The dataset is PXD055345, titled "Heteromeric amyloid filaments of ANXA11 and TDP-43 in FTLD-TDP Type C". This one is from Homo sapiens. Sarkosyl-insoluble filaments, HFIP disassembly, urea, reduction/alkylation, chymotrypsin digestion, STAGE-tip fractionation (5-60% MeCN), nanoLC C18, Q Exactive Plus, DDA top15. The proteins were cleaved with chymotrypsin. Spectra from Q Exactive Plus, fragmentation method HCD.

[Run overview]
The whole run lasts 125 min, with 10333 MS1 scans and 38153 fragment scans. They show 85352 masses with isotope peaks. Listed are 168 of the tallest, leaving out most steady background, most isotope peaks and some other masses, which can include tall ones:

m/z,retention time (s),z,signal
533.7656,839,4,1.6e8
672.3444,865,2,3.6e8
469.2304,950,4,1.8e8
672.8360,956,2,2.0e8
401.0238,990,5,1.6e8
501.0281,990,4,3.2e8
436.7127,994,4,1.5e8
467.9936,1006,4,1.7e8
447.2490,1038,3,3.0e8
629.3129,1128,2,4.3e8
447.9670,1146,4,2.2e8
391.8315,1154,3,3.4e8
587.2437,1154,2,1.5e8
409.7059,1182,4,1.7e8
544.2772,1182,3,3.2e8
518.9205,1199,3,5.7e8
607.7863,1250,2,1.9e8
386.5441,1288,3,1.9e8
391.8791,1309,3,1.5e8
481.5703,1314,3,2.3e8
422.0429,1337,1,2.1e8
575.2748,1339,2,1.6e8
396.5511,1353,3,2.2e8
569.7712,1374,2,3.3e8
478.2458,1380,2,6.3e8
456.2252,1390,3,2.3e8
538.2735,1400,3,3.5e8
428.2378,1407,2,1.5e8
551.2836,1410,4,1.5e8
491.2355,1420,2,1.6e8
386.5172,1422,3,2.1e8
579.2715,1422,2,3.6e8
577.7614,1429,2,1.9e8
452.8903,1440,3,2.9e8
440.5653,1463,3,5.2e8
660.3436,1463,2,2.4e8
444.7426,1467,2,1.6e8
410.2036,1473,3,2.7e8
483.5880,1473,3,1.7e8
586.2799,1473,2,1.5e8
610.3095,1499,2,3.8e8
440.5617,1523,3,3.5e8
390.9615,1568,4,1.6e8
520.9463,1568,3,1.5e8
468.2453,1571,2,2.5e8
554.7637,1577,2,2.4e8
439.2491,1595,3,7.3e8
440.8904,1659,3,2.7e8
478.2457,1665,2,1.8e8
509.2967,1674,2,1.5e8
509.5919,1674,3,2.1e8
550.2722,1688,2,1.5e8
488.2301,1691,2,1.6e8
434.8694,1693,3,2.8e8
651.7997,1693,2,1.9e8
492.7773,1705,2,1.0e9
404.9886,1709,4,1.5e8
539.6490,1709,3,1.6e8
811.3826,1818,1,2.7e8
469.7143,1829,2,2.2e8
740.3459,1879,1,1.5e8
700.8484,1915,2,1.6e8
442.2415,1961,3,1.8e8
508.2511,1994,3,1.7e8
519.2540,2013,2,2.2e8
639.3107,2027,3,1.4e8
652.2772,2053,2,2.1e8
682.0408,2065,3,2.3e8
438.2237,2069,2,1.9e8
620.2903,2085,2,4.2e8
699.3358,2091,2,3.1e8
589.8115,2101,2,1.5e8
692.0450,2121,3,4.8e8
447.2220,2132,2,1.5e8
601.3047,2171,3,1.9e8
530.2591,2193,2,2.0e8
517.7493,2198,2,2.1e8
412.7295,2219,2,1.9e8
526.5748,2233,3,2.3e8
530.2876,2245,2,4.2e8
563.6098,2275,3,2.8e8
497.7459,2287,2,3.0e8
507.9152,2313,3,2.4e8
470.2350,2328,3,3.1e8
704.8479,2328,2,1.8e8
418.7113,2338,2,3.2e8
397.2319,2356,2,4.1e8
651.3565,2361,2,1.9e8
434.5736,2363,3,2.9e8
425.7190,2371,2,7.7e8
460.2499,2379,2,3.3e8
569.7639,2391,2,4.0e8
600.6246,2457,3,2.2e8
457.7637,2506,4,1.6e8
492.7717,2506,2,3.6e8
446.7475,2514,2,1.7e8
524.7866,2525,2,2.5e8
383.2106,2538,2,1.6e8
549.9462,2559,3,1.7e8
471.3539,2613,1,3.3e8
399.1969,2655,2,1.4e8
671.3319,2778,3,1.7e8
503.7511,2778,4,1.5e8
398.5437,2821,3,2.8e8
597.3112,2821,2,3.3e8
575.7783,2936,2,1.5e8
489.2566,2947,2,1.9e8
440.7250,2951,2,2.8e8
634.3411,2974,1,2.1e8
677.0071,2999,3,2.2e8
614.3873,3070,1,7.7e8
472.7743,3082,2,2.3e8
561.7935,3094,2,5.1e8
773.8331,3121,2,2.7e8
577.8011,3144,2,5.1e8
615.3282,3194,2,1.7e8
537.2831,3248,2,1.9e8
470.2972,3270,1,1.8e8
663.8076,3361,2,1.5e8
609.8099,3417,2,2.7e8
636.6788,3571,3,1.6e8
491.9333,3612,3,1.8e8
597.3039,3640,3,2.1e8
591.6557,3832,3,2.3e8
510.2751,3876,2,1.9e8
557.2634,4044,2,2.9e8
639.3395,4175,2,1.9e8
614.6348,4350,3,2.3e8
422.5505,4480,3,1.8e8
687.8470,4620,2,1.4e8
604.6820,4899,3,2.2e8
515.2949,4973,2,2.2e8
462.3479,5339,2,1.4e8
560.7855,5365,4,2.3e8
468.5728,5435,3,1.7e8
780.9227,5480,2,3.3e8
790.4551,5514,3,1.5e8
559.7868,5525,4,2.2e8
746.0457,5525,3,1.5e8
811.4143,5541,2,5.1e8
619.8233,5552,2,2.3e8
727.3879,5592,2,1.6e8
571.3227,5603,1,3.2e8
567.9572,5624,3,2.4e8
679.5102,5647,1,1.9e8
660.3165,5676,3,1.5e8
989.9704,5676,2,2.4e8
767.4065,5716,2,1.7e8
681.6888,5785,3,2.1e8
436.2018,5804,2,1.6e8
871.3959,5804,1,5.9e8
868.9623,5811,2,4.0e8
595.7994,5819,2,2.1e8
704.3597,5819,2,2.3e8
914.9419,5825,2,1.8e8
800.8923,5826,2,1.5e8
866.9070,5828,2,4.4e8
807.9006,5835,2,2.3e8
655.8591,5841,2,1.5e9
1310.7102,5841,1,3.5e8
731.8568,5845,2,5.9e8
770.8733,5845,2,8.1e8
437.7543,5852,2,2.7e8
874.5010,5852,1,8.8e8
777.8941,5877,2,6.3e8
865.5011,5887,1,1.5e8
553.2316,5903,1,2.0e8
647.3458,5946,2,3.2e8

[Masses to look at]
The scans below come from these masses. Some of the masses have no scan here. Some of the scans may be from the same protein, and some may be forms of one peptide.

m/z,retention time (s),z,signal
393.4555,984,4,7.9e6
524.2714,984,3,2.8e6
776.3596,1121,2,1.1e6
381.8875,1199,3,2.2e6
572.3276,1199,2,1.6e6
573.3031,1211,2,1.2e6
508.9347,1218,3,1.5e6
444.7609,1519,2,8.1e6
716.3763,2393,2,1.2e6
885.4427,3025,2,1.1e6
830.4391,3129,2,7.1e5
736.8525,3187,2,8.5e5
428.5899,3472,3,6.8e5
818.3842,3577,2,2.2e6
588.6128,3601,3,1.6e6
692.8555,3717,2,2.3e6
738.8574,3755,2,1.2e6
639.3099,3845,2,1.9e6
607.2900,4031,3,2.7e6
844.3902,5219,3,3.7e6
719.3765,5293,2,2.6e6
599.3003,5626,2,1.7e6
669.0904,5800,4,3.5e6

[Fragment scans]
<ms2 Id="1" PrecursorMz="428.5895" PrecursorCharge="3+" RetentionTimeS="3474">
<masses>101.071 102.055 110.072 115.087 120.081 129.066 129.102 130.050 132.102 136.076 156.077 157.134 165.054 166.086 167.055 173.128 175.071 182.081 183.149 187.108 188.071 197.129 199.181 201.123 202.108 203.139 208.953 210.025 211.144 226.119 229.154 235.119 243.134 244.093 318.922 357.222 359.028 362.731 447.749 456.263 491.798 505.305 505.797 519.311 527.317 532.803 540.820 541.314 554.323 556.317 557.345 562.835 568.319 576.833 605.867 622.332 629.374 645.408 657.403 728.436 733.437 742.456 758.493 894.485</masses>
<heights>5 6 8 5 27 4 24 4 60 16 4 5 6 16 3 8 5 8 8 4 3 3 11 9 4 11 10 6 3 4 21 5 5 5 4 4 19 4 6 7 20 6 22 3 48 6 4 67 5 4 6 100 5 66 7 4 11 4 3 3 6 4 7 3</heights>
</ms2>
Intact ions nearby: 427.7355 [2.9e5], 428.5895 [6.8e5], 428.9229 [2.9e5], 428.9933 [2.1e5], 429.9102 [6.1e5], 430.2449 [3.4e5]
Peptide candidates: {"RSLAQAARGVAAL": "99%"}
Source protein: Talin-1 (TLN1, Q9Y490)
Annotation: 541.314 b11(2+); 576.833 b12(2+); 132.102 y1; 505.797 b10(2+); 203.139 y2; 456.263 b9(2+); 447.749 b9-17(2+); 532.803 b11-17(2+); 568.319 b12-17(2+); 101.071 immonium Q; 556.317 b5; 357.222 b3; 657.403 y7; 728.436 y8; 894.485 b9-17

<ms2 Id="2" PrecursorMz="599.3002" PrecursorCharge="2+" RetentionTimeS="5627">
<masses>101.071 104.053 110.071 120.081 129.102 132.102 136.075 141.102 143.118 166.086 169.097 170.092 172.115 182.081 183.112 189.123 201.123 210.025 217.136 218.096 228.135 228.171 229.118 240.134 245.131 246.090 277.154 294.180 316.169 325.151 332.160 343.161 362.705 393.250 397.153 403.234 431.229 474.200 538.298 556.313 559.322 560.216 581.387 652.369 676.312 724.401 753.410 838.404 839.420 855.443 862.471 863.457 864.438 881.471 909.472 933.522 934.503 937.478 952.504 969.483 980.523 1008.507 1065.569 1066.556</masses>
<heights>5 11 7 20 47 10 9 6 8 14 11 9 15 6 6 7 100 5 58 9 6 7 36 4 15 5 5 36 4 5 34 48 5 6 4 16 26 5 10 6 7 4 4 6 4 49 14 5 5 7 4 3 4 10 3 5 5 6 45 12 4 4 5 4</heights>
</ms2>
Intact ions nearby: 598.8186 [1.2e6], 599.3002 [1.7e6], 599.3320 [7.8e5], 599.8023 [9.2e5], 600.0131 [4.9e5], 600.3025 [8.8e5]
Peptide candidates: {"DLNMPAYVKF": "99%"}
Source protein: SH2/SH3 adapter protein NCK1 (NCK1, P16333)
Annotation: 201.123 a2; 724.401 y6; 343.161 b3; 294.180 y2; 229.118 b2; 332.160 internal PAY; 431.229 internal PAYV; 120.081 immonium F; 166.086 y1; 969.483 y8; 169.097 internal PA; 104.053 immonium M; 538.298 y4-18; 136.075 immonium Y; 218.096 internal NM-28; 559.322 internal PAYVK; 855.443 y7; 228.171 internal VK; 228.135 internal LN; 393.250 y3; 141.102 internal PA-28; 556.313 y4; 325.151 b3-18; 246.090 internal NM; 277.154 y2-17; 362.705 y6(2+); 474.200 b4

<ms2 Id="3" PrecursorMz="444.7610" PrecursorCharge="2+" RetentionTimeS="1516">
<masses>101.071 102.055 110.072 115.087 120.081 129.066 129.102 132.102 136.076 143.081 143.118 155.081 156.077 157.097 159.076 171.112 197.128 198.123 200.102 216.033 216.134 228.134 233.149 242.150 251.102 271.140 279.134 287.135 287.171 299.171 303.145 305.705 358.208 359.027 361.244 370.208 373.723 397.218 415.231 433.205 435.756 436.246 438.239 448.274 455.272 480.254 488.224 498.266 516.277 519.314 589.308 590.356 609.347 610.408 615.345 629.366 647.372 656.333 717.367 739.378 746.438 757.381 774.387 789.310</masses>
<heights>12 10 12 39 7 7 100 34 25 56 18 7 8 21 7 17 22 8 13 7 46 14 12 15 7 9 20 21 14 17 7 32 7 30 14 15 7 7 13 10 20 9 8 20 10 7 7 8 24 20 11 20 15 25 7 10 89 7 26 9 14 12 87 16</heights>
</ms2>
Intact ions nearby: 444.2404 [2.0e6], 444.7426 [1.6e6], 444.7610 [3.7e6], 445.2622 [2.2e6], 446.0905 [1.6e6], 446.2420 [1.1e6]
Peptide candidates: {"AAVGAASKTL": "99%"}
Source protein: Talin-1 (TLN1, Q9Y490)
Annotation: 647.372 y7; 143.081 b2; 115.087 a2; 132.102 y1; 287.135 internal GAAS; 519.314 y5; 448.274 y4; 435.756 prec-18(2+); 590.356 y6; 299.171 b4; 242.150 b3; 370.208 b5; 228.134 internal AVG; 746.438 y8; 287.171 internal ASK; 361.244 y3; 200.102 internal GAA; 233.149 y2; 629.366 y7-18; 436.246 prec-17(2+); 373.723 y8(2+); 358.208 internal AASK

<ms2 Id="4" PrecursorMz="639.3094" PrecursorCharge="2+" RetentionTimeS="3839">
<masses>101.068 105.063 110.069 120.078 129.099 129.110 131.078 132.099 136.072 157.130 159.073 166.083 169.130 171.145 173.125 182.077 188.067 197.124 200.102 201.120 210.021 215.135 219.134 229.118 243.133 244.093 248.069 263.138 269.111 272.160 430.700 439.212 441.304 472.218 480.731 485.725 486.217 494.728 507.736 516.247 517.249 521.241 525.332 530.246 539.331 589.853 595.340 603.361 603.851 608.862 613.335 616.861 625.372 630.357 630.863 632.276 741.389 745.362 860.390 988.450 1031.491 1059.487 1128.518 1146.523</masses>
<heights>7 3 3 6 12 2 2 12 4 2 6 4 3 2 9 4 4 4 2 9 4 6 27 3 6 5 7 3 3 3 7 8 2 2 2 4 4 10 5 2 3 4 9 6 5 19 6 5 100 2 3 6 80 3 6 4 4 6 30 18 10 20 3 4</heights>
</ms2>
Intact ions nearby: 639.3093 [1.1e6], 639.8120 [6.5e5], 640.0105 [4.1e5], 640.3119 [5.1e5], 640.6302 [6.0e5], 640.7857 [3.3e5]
Peptide candidates: {"SC(cam)LRDLDQASL": "99%"}
Source protein: Talin-1 (TLN1, Q9Y490)
Annotation: 860.390 b7; 219.134 y2; 1059.487 b9; 988.450 b8; 1031.491 a9; 494.728 b8(2+); 430.700 b7(2+); 248.069 b2; 745.362 b6; 530.246 b9(2+); 485.725 b8-18(2+); 632.276 b5; 486.217 b8-17(2+); 1146.523 b10; 521.241 b9-18(2+); 272.160 y3-18; 517.249 b4

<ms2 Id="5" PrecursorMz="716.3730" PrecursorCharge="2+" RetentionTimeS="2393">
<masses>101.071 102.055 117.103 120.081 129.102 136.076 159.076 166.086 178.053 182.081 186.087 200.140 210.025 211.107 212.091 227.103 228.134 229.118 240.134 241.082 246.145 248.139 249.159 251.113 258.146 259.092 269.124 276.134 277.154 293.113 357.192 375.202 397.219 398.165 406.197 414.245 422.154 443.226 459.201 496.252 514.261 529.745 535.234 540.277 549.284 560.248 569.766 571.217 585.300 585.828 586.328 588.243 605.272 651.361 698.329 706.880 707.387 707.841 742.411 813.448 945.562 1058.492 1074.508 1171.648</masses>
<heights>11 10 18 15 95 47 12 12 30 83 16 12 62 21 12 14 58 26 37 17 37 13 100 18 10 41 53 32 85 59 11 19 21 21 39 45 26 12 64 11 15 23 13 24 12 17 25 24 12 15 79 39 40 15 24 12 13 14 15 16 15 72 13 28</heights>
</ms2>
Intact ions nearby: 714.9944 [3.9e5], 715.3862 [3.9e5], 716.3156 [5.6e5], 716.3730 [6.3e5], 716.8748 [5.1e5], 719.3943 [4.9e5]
Peptide candidates: {"VQSAKEVANSTANL": "90%"}
Source protein: Talin-1 (TLN1, Q9Y490) (or a close relative)
Annotation: 228.134 b2; 246.145 y2; 229.118 y2-17; 211.107 b2-17; 813.448 b8; 742.411 b7; 549.284 b11-18(2+); 585.300 b12-17(2+); 200.140 a2; 101.071 immonium Q; 102.055 immonium E

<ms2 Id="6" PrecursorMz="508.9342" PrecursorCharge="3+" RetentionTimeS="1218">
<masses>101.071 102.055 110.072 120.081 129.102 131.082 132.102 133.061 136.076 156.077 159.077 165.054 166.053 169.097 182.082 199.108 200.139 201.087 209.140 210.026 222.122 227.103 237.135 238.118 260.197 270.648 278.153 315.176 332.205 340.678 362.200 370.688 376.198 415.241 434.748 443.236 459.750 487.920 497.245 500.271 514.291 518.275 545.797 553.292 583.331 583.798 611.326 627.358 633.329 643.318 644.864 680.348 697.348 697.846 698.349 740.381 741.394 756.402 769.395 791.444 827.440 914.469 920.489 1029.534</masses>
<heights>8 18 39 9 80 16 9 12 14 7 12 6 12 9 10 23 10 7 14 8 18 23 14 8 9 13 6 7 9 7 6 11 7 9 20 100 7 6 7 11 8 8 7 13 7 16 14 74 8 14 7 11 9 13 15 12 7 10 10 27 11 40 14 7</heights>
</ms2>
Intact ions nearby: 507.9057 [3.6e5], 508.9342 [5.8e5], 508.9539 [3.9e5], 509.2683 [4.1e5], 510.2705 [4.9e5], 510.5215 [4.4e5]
Peptide candidates: {"RSAQPASAEPRQNL": "99%"}
Source protein: Talin-1 (TLN1, Q9Y490)
Annotation: 443.236 b4; 627.358 y5; 914.469 y8; 102.055 immonium E; 222.122 b4(2+); 698.349 b13(2+) M+2; 611.326 b6; 270.648 b5(2+); 697.846 b13(2+) M+1; 827.440 y7; 680.348 b7-18; 756.402 y6; 769.395 b8; 415.241 a4; 697.348 b13(2+); 132.102 y1; 101.071 immonium Q; 340.678 b7-18(2+); 583.331 a6; 315.176 b3; 376.198 b8-18(2+)

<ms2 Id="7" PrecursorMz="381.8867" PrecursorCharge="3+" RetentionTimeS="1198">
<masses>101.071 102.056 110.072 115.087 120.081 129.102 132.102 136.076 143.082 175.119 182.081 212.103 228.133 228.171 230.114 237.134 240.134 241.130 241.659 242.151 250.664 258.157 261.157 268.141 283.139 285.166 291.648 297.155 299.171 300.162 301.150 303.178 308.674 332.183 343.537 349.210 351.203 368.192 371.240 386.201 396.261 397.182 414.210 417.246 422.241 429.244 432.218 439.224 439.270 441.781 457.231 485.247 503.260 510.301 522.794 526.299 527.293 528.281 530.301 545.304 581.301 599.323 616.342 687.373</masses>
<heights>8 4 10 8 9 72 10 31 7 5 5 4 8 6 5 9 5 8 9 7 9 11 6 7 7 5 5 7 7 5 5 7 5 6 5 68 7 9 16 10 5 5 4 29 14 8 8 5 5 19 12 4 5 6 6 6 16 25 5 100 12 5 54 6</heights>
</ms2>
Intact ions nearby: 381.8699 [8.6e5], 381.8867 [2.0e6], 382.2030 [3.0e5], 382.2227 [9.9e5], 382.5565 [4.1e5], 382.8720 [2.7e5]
Peptide candidates: {"VKAASAAQREL": "99%"}
Source protein: Talin-1 (TLN1, Q9Y490)
Annotation: 545.304 y4; 616.342 y5; 417.246 y3; 528.281 y4-17; 527.293 y4-18; 132.102 y1; 101.071 immonium Q; 522.794 y10(2+); 228.171 b2; 510.301 b6-18; 687.373 y6; 308.674 y5(2+); 439.270 b5-18; 301.150 internal AASA; 230.114 internal AAS; 300.162 y5-17(2+); 414.210 internal QRE; 102.056 immonium E; 485.247 internal AQRE; 212.103 internal AAS-18

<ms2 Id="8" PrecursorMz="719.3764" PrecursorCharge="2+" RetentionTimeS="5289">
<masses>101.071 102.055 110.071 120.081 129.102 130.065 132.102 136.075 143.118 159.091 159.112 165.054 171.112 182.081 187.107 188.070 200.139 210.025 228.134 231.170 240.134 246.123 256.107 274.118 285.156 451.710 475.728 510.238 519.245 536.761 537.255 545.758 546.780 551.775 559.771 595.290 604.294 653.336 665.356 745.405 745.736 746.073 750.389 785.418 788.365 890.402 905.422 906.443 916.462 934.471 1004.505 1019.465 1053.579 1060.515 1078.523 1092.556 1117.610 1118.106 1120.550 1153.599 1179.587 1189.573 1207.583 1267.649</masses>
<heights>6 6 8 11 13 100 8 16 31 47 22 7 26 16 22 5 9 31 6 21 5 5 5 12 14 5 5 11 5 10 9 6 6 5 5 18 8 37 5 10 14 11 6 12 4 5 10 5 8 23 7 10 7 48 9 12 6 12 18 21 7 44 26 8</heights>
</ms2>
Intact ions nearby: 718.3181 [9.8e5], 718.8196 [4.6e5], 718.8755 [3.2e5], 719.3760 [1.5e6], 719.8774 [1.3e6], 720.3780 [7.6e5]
Peptide candidates: {"AVNPRDPPSWSVL": "99%"}
Source protein: Talin-1 (TLN1, Q9Y490)
Annotation: 159.091 immonium W; 1189.573 b11-18; 653.336 b6; 143.118 a2; 1207.583 b11; 171.112 b2; 934.471 b9; 187.107 internal SV; 159.112 internal SV-28; 231.170 y2; 1153.599 y10; 1120.550 b10; 595.290 b11-18(2+); 285.156 b3; 785.418 y7; 274.118 internal SW; 1092.556 a10; 604.294 b11(2+); 132.102 y1; 1267.649 y11; 916.462 b9-18; 1179.587 a11; 750.389 b7; 246.123 internal SW-28; 256.107 internal SW-18; 551.775 b10-18(2+)

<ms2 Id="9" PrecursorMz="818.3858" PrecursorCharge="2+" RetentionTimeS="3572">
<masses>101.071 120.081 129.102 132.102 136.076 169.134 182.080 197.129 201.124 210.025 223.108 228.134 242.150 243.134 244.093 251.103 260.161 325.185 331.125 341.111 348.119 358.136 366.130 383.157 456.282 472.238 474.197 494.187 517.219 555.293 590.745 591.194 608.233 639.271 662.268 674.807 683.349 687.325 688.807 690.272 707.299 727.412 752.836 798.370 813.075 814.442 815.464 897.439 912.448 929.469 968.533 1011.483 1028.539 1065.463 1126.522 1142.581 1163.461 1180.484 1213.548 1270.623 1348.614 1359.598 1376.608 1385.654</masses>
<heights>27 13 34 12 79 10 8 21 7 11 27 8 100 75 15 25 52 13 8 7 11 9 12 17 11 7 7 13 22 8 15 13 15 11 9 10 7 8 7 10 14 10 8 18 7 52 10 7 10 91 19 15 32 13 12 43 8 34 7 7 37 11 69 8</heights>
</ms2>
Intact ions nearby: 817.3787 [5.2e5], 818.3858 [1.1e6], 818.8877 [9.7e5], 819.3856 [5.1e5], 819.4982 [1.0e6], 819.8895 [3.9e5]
Peptide candidates: {"YSDQNVDSRDPVQL": "99%"}
Source protein: Talin-1 (TLN1, Q9Y490) (or a close relative)
Annotation: 242.150 y2-18; 929.469 y8; 136.076 immonium Y; 243.134 y2-17; 1376.608 b12; 260.161 y2; 814.442 y7; 1142.581 y10; 1348.614 a12; 1180.484 b10; 1028.539 y9; 223.108 a2; 101.071 immonium Q; 251.103 b2; 197.129 internal PV; 244.093 internal DQ; 590.745 b10(2+); 608.233 b5; 707.299 b6; 494.187 b4; 325.185 internal PVQ; 1065.463 b9; 366.130 b3; 132.102 y1; 456.282 y4; 639.271 b11(2+); 348.119 b3-18; 912.448 y8-17; 727.412 y6; 169.134 internal PV-28; 690.272 b6-17; 358.136 internal DQN; 1385.654 y12; 1163.461 b10-17; 331.125 internal SDQ; 228.134 internal VQ; 752.836 b13(2+); 688.807 b12(2+); 474.197 internal DSRD

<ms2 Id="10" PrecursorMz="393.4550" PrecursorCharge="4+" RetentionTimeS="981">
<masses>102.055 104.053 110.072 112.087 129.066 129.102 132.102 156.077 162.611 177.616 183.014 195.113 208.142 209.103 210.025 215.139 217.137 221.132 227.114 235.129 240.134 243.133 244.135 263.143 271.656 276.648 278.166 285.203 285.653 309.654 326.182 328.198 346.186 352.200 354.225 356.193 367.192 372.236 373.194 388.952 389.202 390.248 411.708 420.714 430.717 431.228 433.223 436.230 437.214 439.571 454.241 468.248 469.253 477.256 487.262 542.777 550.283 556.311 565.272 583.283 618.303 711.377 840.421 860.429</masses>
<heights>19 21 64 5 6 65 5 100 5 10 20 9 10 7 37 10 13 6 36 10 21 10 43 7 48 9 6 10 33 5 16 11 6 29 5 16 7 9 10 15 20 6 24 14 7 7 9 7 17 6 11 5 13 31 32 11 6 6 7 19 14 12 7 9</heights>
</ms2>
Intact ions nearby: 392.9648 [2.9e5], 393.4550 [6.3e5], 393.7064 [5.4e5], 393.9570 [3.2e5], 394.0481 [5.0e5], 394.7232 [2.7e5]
Peptide candidates: {"RKSDMLEKEQVAH": "99%"}
Source protein: Serine/threonine-protein kinase 38-like (STK38L, Q9Y2H1)
Annotation: 156.077 y1; 110.072 immonium H; 244.135 b4(2+); 227.114 y2; 487.262 b4; 477.256 y8(2+); 411.708 y7-18(2+); 104.053 immonium M; 389.202 prec-17(4+); 102.055 immonium E; 583.283 y5; 437.214 y4-17; 356.193 y6(2+); 326.182 y3; 388.952 prec-18(4+); 420.714 y7(2+); 618.303 b5; 469.253 b4-18; 711.377 y6; 542.777 y9(2+); 454.241 y4; 285.203 b2; 373.194 b9(3+); 177.616 b3-18(2+); 235.129 b4-18(2+); 215.139 internal LE-28; 243.133 internal LE; 860.429 b7; 372.236 b3; 565.272 y5-18; 430.717 b7(2+); 209.103 y2-18; 840.421 y7; 436.230 y4-18; 550.283 b9-18(2+); 354.225 b3-18; 309.654 b5(2+); 468.248 y8-18(2+); 112.087 immonium R-17

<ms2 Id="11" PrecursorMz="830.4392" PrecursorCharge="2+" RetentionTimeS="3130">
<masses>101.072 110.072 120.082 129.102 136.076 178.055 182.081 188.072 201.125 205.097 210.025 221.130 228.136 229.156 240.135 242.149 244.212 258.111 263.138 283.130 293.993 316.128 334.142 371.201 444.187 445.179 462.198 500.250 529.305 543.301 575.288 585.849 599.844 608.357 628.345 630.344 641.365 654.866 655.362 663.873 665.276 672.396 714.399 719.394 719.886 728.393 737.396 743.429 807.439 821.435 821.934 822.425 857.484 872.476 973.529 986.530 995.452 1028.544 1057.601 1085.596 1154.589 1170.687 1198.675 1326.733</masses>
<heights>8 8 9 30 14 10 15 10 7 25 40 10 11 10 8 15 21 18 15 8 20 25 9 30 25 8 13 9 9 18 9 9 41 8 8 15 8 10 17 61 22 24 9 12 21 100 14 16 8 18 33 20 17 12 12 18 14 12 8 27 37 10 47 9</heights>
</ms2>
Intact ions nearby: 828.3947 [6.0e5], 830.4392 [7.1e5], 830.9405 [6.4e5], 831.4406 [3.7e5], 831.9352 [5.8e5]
Peptide candidates: {"RVDEKTKEVIQEW": "65%", "RVDEKTKEVLQEW": "30%"}
Mass alone cannot separate the I and L versions.
Source protein: Talin-1 (TLN1, Q9Y490) (or a close relative)
Annotation (first sequence): 728.393 b12(2+); 663.873 b11(2+); 1198.675 b10; 599.844 b10(2+); 821.934 prec-17(2+); 371.201 b3; 1085.596 b9; 316.128 y2-18; 205.097 y1; 444.187 y3-18; 719.886 b12-17(2+); 821.435 prec-18(2+); 986.530 b8; 543.301 b9(2+); 258.111 internal QE; 857.484 b7; 655.362 b11-17(2+); 242.149 internal IQ; 462.198 y3; 719.394 b12-18(2+); 654.866 b11-18(2+); 1170.687 a10; 1326.733 b11; 334.142 y2; 500.250 b4; 575.288 y4; 1057.601 a9; 628.345 b5; 101.072 immonium Q; 445.179 y3-17

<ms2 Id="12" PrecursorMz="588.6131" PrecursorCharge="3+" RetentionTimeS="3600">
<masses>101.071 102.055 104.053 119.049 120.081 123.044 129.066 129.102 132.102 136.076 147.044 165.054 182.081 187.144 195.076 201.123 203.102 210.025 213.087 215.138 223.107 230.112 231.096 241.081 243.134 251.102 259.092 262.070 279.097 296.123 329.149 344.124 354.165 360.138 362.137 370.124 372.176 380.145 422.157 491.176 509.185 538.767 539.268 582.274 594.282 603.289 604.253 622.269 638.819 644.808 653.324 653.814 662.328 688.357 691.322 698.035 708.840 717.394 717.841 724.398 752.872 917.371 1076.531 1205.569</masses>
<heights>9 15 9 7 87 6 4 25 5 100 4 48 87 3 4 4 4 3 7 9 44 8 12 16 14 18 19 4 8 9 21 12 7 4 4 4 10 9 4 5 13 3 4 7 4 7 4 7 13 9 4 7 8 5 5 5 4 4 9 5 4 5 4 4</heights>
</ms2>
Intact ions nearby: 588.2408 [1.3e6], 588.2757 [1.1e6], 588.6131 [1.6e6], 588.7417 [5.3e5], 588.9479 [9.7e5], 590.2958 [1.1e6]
Peptide candidates: {"MKKDTLTEEETQFY selected as M+1": "90%"}
Source protein: Serine/threonine-protein kinase 38-like (STK38L, Q9Y2H1) (or a close relative)
Annotation: 136.076 immonium Y; 120.081 immonium F; 182.081 y1; 329.149 y2; 259.092 internal EE; 241.081 internal EE-18; 102.055 immonium E; 231.096 internal TE; 104.053 immonium M; 717.841 b12(2+); 101.071 immonium Q; 215.138 internal TL; 644.808 b11-18(2+); 230.112 internal TQ; 603.289 b10(2+); 213.087 internal TE-18; 653.814 b11(2+); 582.274 prec-18(3+); 708.840 b12-18(2+); 594.282 b10-18(2+); 1205.569 b10; 203.102 internal TE-28; 717.394 b6; 360.138 internal TEE; 539.268 b9(2+) M+1; 1076.531 b9; 538.767 b9(2+); 187.144 internal TL-28

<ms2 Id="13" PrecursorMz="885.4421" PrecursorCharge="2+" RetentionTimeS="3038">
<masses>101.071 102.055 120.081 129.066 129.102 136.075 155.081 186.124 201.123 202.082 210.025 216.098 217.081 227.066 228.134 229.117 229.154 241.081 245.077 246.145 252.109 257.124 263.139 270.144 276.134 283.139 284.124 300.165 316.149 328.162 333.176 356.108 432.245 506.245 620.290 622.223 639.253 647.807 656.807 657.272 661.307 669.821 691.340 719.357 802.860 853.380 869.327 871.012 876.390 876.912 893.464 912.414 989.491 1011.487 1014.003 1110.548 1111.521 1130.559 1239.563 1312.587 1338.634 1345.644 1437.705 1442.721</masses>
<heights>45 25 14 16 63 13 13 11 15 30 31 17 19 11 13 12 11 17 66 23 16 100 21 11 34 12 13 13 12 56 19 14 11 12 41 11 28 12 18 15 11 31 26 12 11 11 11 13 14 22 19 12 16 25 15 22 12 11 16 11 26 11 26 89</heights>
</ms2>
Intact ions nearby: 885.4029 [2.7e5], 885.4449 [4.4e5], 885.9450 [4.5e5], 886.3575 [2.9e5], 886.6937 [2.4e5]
Peptide candidates: {"AGQAPSQEDRAQVVSNL": "99%"}
Source protein: Talin-1 (TLN1, Q9Y490)
Annotation: 257.124 b3; 1442.721 y13; 245.077 internal ED; 328.162 b4; 101.071 a2; 620.290 b12(2+); 669.821 b13(2+); 202.082 internal SN; 1338.634 b13; 1437.705 b14; 102.055 immonium E; 246.145 y2; 217.081 internal ED-28; 333.176 y3; 216.098 internal SQ; 129.066 b2; 1239.563 b12; 300.165 a4; 228.134 y2-18; 1111.521 b11; 719.357 b14(2+); 316.149 y3-17; 229.117 y2-17; 661.307 b13-17(2+); 432.245 y4; 227.066 internal ED-18

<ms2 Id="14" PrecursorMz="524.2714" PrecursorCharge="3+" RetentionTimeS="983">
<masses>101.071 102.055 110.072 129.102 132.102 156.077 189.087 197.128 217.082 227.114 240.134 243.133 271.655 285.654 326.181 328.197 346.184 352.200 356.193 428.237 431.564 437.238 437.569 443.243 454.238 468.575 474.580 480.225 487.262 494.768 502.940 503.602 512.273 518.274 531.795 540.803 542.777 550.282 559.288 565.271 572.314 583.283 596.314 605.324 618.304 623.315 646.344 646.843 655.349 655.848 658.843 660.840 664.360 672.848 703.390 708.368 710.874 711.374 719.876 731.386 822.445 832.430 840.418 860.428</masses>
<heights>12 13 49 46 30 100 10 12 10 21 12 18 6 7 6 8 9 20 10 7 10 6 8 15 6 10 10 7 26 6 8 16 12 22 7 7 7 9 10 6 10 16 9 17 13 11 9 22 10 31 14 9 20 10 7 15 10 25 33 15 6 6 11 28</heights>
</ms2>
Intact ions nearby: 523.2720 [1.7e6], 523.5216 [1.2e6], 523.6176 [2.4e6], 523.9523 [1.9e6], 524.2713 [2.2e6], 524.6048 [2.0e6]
The same neutral mass as scan 10, at another charge and at about the same time. The peaks in common include that scan's y2, y3, y4, y5, y6, y6(2+), y7 and y9(2+).
Peptide candidates: {"RKSDMLEKEQVAH": "99%"}
Source protein: Serine/threonine-protein kinase 38-like (STK38L, Q9Y2H1)
Annotation: 156.077 y1; 110.072 immonium H; 860.428 b7; 487.262 b4; 711.374 y6; 227.114 y2; 243.133 internal LE; 583.283 y5; 708.368 b12(2+); 731.386 b6; 618.304 b5; 102.055 immonium E; 101.071 immonium Q; 623.315 b10(2+); 840.418 y7; 559.288 b9(2+); 356.193 y6(2+); 672.848 b11(2+); 550.282 b9-18(2+); 542.777 y9(2+); 703.390 a6; 326.181 y3; 454.238 y4; 494.768 b8(2+); 832.430 a7; 565.271 y5-18

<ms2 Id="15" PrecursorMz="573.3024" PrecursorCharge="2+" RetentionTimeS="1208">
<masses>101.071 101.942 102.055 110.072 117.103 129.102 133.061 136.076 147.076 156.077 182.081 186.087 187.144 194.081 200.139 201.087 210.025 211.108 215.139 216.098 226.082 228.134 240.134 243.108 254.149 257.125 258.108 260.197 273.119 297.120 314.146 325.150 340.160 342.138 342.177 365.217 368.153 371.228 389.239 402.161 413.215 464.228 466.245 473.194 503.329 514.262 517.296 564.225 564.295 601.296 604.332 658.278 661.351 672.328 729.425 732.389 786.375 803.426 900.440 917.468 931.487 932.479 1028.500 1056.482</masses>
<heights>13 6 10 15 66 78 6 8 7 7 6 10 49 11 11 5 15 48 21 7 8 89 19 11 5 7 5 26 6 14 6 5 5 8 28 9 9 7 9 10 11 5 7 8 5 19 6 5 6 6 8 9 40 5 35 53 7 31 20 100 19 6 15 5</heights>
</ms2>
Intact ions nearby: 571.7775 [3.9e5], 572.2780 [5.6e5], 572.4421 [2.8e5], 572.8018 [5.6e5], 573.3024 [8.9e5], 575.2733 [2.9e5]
Peptide candidates: {"VQNAAGSQEKL selected as M+1": "99%"}
Source protein: Talin-1 (TLN1, Q9Y490)
Annotation: 917.468 y9; 228.134 b2; 732.389 y7; 211.108 b2-17; 661.351 y6; 803.426 y8; 342.177 b3; 260.197 y2; 900.440 y9-17; 514.262 y10-18(2+); 1028.500 y10-17; 101.071 immonium Q; 243.108 internal QN; 413.215 b4; 200.139 a2; 102.055 immonium E; 186.087 internal NA; 402.161 internal GSQE; 389.239 y3; 604.332 y5; 216.098 internal SQ; 466.245 b5-18; 257.125 internal NAA; 371.228 y3-18; 314.146 internal QNA; 517.296 y4; 273.119 internal GSQ; 325.150 b3-17; 258.108 internal QE

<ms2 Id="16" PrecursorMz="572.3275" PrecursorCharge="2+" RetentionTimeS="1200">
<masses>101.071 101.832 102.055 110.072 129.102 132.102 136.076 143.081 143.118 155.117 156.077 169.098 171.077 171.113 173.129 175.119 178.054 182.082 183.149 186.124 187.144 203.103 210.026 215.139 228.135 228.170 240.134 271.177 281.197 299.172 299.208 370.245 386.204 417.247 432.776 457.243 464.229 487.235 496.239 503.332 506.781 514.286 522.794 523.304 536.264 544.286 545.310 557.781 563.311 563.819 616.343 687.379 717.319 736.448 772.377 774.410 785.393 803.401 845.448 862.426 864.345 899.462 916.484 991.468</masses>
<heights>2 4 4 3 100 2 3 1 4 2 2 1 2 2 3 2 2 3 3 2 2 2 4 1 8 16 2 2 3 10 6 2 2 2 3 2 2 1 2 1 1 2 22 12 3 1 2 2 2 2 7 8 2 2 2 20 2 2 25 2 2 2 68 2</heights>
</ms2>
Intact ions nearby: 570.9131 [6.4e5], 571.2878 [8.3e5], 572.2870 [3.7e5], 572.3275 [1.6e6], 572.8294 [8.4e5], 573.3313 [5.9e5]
Same neutral mass as scan 7, at another charge and at about the same time. Recurring here: that scan's b2, y1, y3, y4, y5, y6 and y10(2+).
Peptide candidates: {"VKAASAAQREL": "99%"}
Source protein: Talin-1 (TLN1, Q9Y490)
Annotation: 916.484 y9; 845.448 y8; 522.794 y10(2+); 774.410 y7; 228.170 b2; 687.379 y6; 616.343 y5; 299.208 b3; 102.055 immonium E; 281.197 b3-18; 370.245 b4; 101.071 immonium Q; 563.819 prec-17(2+); 545.310 y4; 899.462 y9-17; 417.247 y3; 514.286 y10-17(2+); 132.102 y1; 271.177 internal KAA; 143.081 internal AA; 506.781 b10(2+)

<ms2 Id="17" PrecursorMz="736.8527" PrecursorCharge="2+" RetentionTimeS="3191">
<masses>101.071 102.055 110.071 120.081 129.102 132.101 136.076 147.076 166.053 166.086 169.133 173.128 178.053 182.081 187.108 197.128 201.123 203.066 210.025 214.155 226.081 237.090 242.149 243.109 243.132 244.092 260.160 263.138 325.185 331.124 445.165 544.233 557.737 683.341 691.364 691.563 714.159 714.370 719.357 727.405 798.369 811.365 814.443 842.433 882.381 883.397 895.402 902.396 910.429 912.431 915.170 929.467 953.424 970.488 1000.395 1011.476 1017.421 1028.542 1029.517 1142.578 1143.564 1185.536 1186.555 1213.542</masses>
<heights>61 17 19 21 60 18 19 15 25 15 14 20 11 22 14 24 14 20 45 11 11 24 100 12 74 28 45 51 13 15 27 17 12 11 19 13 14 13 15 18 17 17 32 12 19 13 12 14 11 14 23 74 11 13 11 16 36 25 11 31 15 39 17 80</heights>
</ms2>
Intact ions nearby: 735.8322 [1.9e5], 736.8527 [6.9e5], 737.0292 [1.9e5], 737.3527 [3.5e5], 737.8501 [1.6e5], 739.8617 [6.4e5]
Against scan 9, the neutral mass is about 163.07 Da lighter. Recurring here: scan 9's y1, y2, y6, y7, y8, y9 and y10. Shifted by that mass: that scan's b3 to 203.066 (b2 here), b4 to 331.124 (b3 here), b5 to 445.165 (b4 here), b6 to 544.233 (b5 here), b9 to 902.396 (b8 here).
Peptide candidates: {"SDQNVDSRDPVQL": "99%"}
Source protein: Talin-1 (TLN1, Q9Y490) (or a close relative)
Annotation: 242.149 y2-18; 1213.542 b11; 243.132 y2-17; 929.467 y8; 101.071 immonium Q; 260.160 y2; 1017.421 b9; 814.443 y7; 1142.578 y10; 445.165 b4; 1028.542 y9; 203.066 b2; 727.405 y6; 132.101 y1; 544.233 b5; 331.124 b3; 902.396 b8; 912.431 y8-17; 325.185 internal PVQ; 557.737 b10(2+); 1000.395 b9-17

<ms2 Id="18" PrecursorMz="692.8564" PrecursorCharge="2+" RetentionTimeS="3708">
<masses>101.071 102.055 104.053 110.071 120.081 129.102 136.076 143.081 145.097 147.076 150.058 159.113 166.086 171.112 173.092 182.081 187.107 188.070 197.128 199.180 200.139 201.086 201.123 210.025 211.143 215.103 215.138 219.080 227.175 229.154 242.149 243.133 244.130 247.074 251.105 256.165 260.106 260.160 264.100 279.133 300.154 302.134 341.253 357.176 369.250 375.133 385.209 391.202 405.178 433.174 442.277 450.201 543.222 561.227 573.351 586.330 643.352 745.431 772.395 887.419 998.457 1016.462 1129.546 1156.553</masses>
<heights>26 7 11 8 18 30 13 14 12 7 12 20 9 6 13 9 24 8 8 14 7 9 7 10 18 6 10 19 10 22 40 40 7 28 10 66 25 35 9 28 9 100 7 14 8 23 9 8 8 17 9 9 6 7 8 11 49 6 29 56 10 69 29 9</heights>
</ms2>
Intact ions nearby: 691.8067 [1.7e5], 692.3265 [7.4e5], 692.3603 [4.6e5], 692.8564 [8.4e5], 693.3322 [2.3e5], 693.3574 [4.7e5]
Peptide candidates: {"AALLEDEGGSGRPL": "99%"}
Source protein: Talin-1 (TLN1, Q9Y490)
Annotation: 1016.462 y10; 256.165 b3; 887.419 y9; 643.352 y7; 772.395 y8; 1129.546 y11; 229.154 y2; 211.143 y2-18; 143.081 b2; 586.330 y6; 998.457 y10-18; 1156.553 b12; 442.277 y4; 369.250 b4; 341.253 a4; 102.055 immonium E

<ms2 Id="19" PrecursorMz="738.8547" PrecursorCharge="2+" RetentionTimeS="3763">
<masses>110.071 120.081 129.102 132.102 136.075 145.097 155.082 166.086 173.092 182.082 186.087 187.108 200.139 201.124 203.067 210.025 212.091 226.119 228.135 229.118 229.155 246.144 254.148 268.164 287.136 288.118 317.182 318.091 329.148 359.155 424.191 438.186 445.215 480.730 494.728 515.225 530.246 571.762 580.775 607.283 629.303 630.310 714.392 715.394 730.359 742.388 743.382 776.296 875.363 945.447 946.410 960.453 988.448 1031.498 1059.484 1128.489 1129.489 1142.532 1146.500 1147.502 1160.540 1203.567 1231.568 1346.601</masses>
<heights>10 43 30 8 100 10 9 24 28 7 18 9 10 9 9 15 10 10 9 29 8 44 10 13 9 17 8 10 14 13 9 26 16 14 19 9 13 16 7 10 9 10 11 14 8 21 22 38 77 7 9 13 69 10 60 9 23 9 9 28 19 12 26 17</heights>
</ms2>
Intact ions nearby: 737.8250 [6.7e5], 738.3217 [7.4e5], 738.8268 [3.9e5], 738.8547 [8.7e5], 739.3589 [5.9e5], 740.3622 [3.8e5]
Peptide candidates: {"SC(cam)RQEDVIATANL": "99%"}
Source protein: Talin-1 (TLN1, Q9Y490) (or a close relative)
Annotation: 875.363 b7; 988.448 b8; 1059.484 b9; 246.144 y2; 776.296 b6; 229.118 y2-17; 173.092 internal AT; 438.186 b7(2+); 1231.568 b11; 1160.540 b10; 494.728 b8(2+); 186.087 internal AN; 571.762 b10-18(2+); 960.453 a8; 530.246 b9(2+); 1203.567 a11; 607.283 b11-18(2+); 145.097 internal AT-28; 155.082 internal AT-18; 287.136 internal TAN; 228.135 y2-18; 132.102 y1; 317.182 y3; 580.775 b10(2+)

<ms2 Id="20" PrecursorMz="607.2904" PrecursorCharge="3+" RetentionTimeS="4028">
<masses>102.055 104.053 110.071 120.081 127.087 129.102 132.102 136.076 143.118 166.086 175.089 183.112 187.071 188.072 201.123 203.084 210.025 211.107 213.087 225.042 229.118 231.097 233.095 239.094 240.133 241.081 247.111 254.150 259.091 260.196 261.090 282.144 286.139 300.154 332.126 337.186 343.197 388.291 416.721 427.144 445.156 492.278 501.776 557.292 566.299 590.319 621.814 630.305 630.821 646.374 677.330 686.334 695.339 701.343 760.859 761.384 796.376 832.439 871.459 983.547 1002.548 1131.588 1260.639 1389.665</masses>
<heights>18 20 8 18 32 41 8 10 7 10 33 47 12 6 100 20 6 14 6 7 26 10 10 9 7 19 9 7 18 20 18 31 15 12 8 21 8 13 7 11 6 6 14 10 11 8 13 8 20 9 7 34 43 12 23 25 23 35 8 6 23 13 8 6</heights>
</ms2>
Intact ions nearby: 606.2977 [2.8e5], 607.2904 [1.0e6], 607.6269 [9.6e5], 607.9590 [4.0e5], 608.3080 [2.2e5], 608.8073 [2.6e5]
Peptide candidates: {"EVAMEEEGLADEEKKL": "99%"}
Source protein: Serine/threonine-protein kinase 38-like (STK38L, Q9Y2H1)
Annotation: 201.123 a2; 695.339 y12(2+); 832.439 y7; 686.334 y12-18(2+); 175.089 internal AM-28; 282.144 b3-18; 229.118 b2; 1002.548 y9; 796.376 y14(2+); 760.859 y13(2+); 260.196 y2; 630.821 y11(2+); 104.053 immonium M; 203.084 internal AM; 241.081 internal EE-18; 259.091 internal EE; 102.055 a1; 261.090 internal ME; 501.776 y9(2+); 211.107 b2-18; 621.814 y11-18(2+); 388.291 y3; 1131.588 y10; 300.154 b3; 187.071 internal EG; 566.299 y10(2+); 557.292 y10-18(2+); 231.097 internal EE-28; 233.095 internal ME-28; 646.374 y5; 1260.639 y11; 332.126 internal AME; 132.102 y1; 416.721 y7(2+); 1389.665 y12; 445.156 internal EEEG

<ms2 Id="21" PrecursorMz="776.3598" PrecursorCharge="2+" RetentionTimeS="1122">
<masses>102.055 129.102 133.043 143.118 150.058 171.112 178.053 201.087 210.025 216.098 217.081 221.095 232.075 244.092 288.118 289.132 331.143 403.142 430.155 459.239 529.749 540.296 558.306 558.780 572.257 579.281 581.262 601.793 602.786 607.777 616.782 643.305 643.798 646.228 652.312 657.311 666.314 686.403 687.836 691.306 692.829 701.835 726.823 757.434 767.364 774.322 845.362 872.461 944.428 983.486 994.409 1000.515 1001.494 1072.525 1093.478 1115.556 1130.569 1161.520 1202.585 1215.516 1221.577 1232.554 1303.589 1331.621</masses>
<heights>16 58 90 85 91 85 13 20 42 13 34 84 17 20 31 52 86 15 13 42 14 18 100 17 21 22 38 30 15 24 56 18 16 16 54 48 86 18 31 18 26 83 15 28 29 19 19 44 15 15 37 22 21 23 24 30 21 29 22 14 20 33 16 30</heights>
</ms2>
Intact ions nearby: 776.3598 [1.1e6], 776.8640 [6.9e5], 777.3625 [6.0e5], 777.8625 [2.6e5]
Peptide candidates: {"VAC(cam)KVKADQDSEAM": "99%"}
Source protein: Talin-1 (TLN1, Q9Y490) (or a close relative)
Annotation: 558.306 b5; 150.058 y1; 133.043 immonium C(cam); 331.143 b3; 666.314 b12(2+); 143.118 a2; 171.112 b2; 221.095 y2; 701.835 b13(2+); 289.132 internal C(cam)K; 657.311 b12-18(2+); 872.461 b8; 459.239 b4; 994.409 y9; 217.081 internal SE; 288.118 internal SEA; 601.793 b11(2+); 1115.556 b10; 1331.621 b12; 767.364 prec-18(2+); 757.434 b7; 692.829 b13-18(2+); 1093.478 y10; 1000.515 b9; 1202.585 b11; 201.087 internal EA; 1221.577 y11; 244.092 internal DQ; 540.296 b5-18; 686.403 b6; 691.306 y12(2+); 232.075 internal AC(cam); 102.055 immonium E; 403.142 internal DSEA; 726.823 y13(2+); 983.486 b9-17; 602.786 y11-17(2+); 216.098 internal DQ-28; 430.155 internal ADQD

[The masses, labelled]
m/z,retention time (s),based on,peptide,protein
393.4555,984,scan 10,RKSDMLEKEQVAH,STK38L
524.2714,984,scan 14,RKSDMLEKEQVAH,STK38L
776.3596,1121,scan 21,VAC(cam)KVKADQDSEAM,TLN1 (or a close relative)
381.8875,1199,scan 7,VKAASAAQREL,TLN1
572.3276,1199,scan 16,VKAASAAQREL,TLN1
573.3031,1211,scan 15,VQNAAGSQEKL selected as M+1,TLN1
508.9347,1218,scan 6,RSAQPASAEPRQNL,TLN1
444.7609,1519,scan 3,AAVGAASKTL,TLN1
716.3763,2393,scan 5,VQSAKEVANSTANL,TLN1 (or a close relative)
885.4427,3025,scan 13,AGQAPSQEDRAQVVSNL,TLN1
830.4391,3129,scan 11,RVDEKTKEVIQEW (I or L uncertain),TLN1 (or a close relative)
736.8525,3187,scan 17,SDQNVDSRDPVQL,TLN1 (or a close relative)
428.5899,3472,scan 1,RSLAQAARGVAAL,TLN1
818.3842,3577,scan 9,YSDQNVDSRDPVQL,TLN1 (or a close relative)
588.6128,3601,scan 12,MKKDTLTEEETQFY selected as M+1,STK38L (or a close relative)
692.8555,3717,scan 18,AALLEDEGGSGRPL,TLN1
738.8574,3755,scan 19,SC(cam)RQEDVIATANL,TLN1 (or a close relative)
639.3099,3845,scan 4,SC(cam)LRDLDQASL,TLN1
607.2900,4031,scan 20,EVAMEEEGLADEEKKL,STK38L
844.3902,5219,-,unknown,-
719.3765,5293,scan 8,AVNPRDPPSWSVL,TLN1
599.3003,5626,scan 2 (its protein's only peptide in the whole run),DLNMPAYVKF,NCK1 (rests on one peptide)
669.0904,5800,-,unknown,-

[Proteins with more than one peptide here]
- Scans 1, 3, 4, 5, 6, 7, 8, 9, 11, 13, 15, 16, 17, 18, 19 and 21: 15 peptides of Talin-1 (TLN1, Q9Y490). These scans cover residues 199-212, 339-351, 595-608, 624-637, 1129-1141, 1289-1305, 1526-1539, 1621-1633, 1670-1680, 1744-1753, 2034-2044, 2195-2207, 2360-2370 and 2440-2453 of its 2541 residues. 6 of the peptides could also come from a close relative.
- Scans 10, 12, 14 and 20: 3 peptides of Serine/threonine-protein kinase 38-like (STK38L, Q9Y2H1). These scans cover residues 50-65, 122-134 and 180-193 of its 464 residues. 1 of the peptides could also come from a close relative.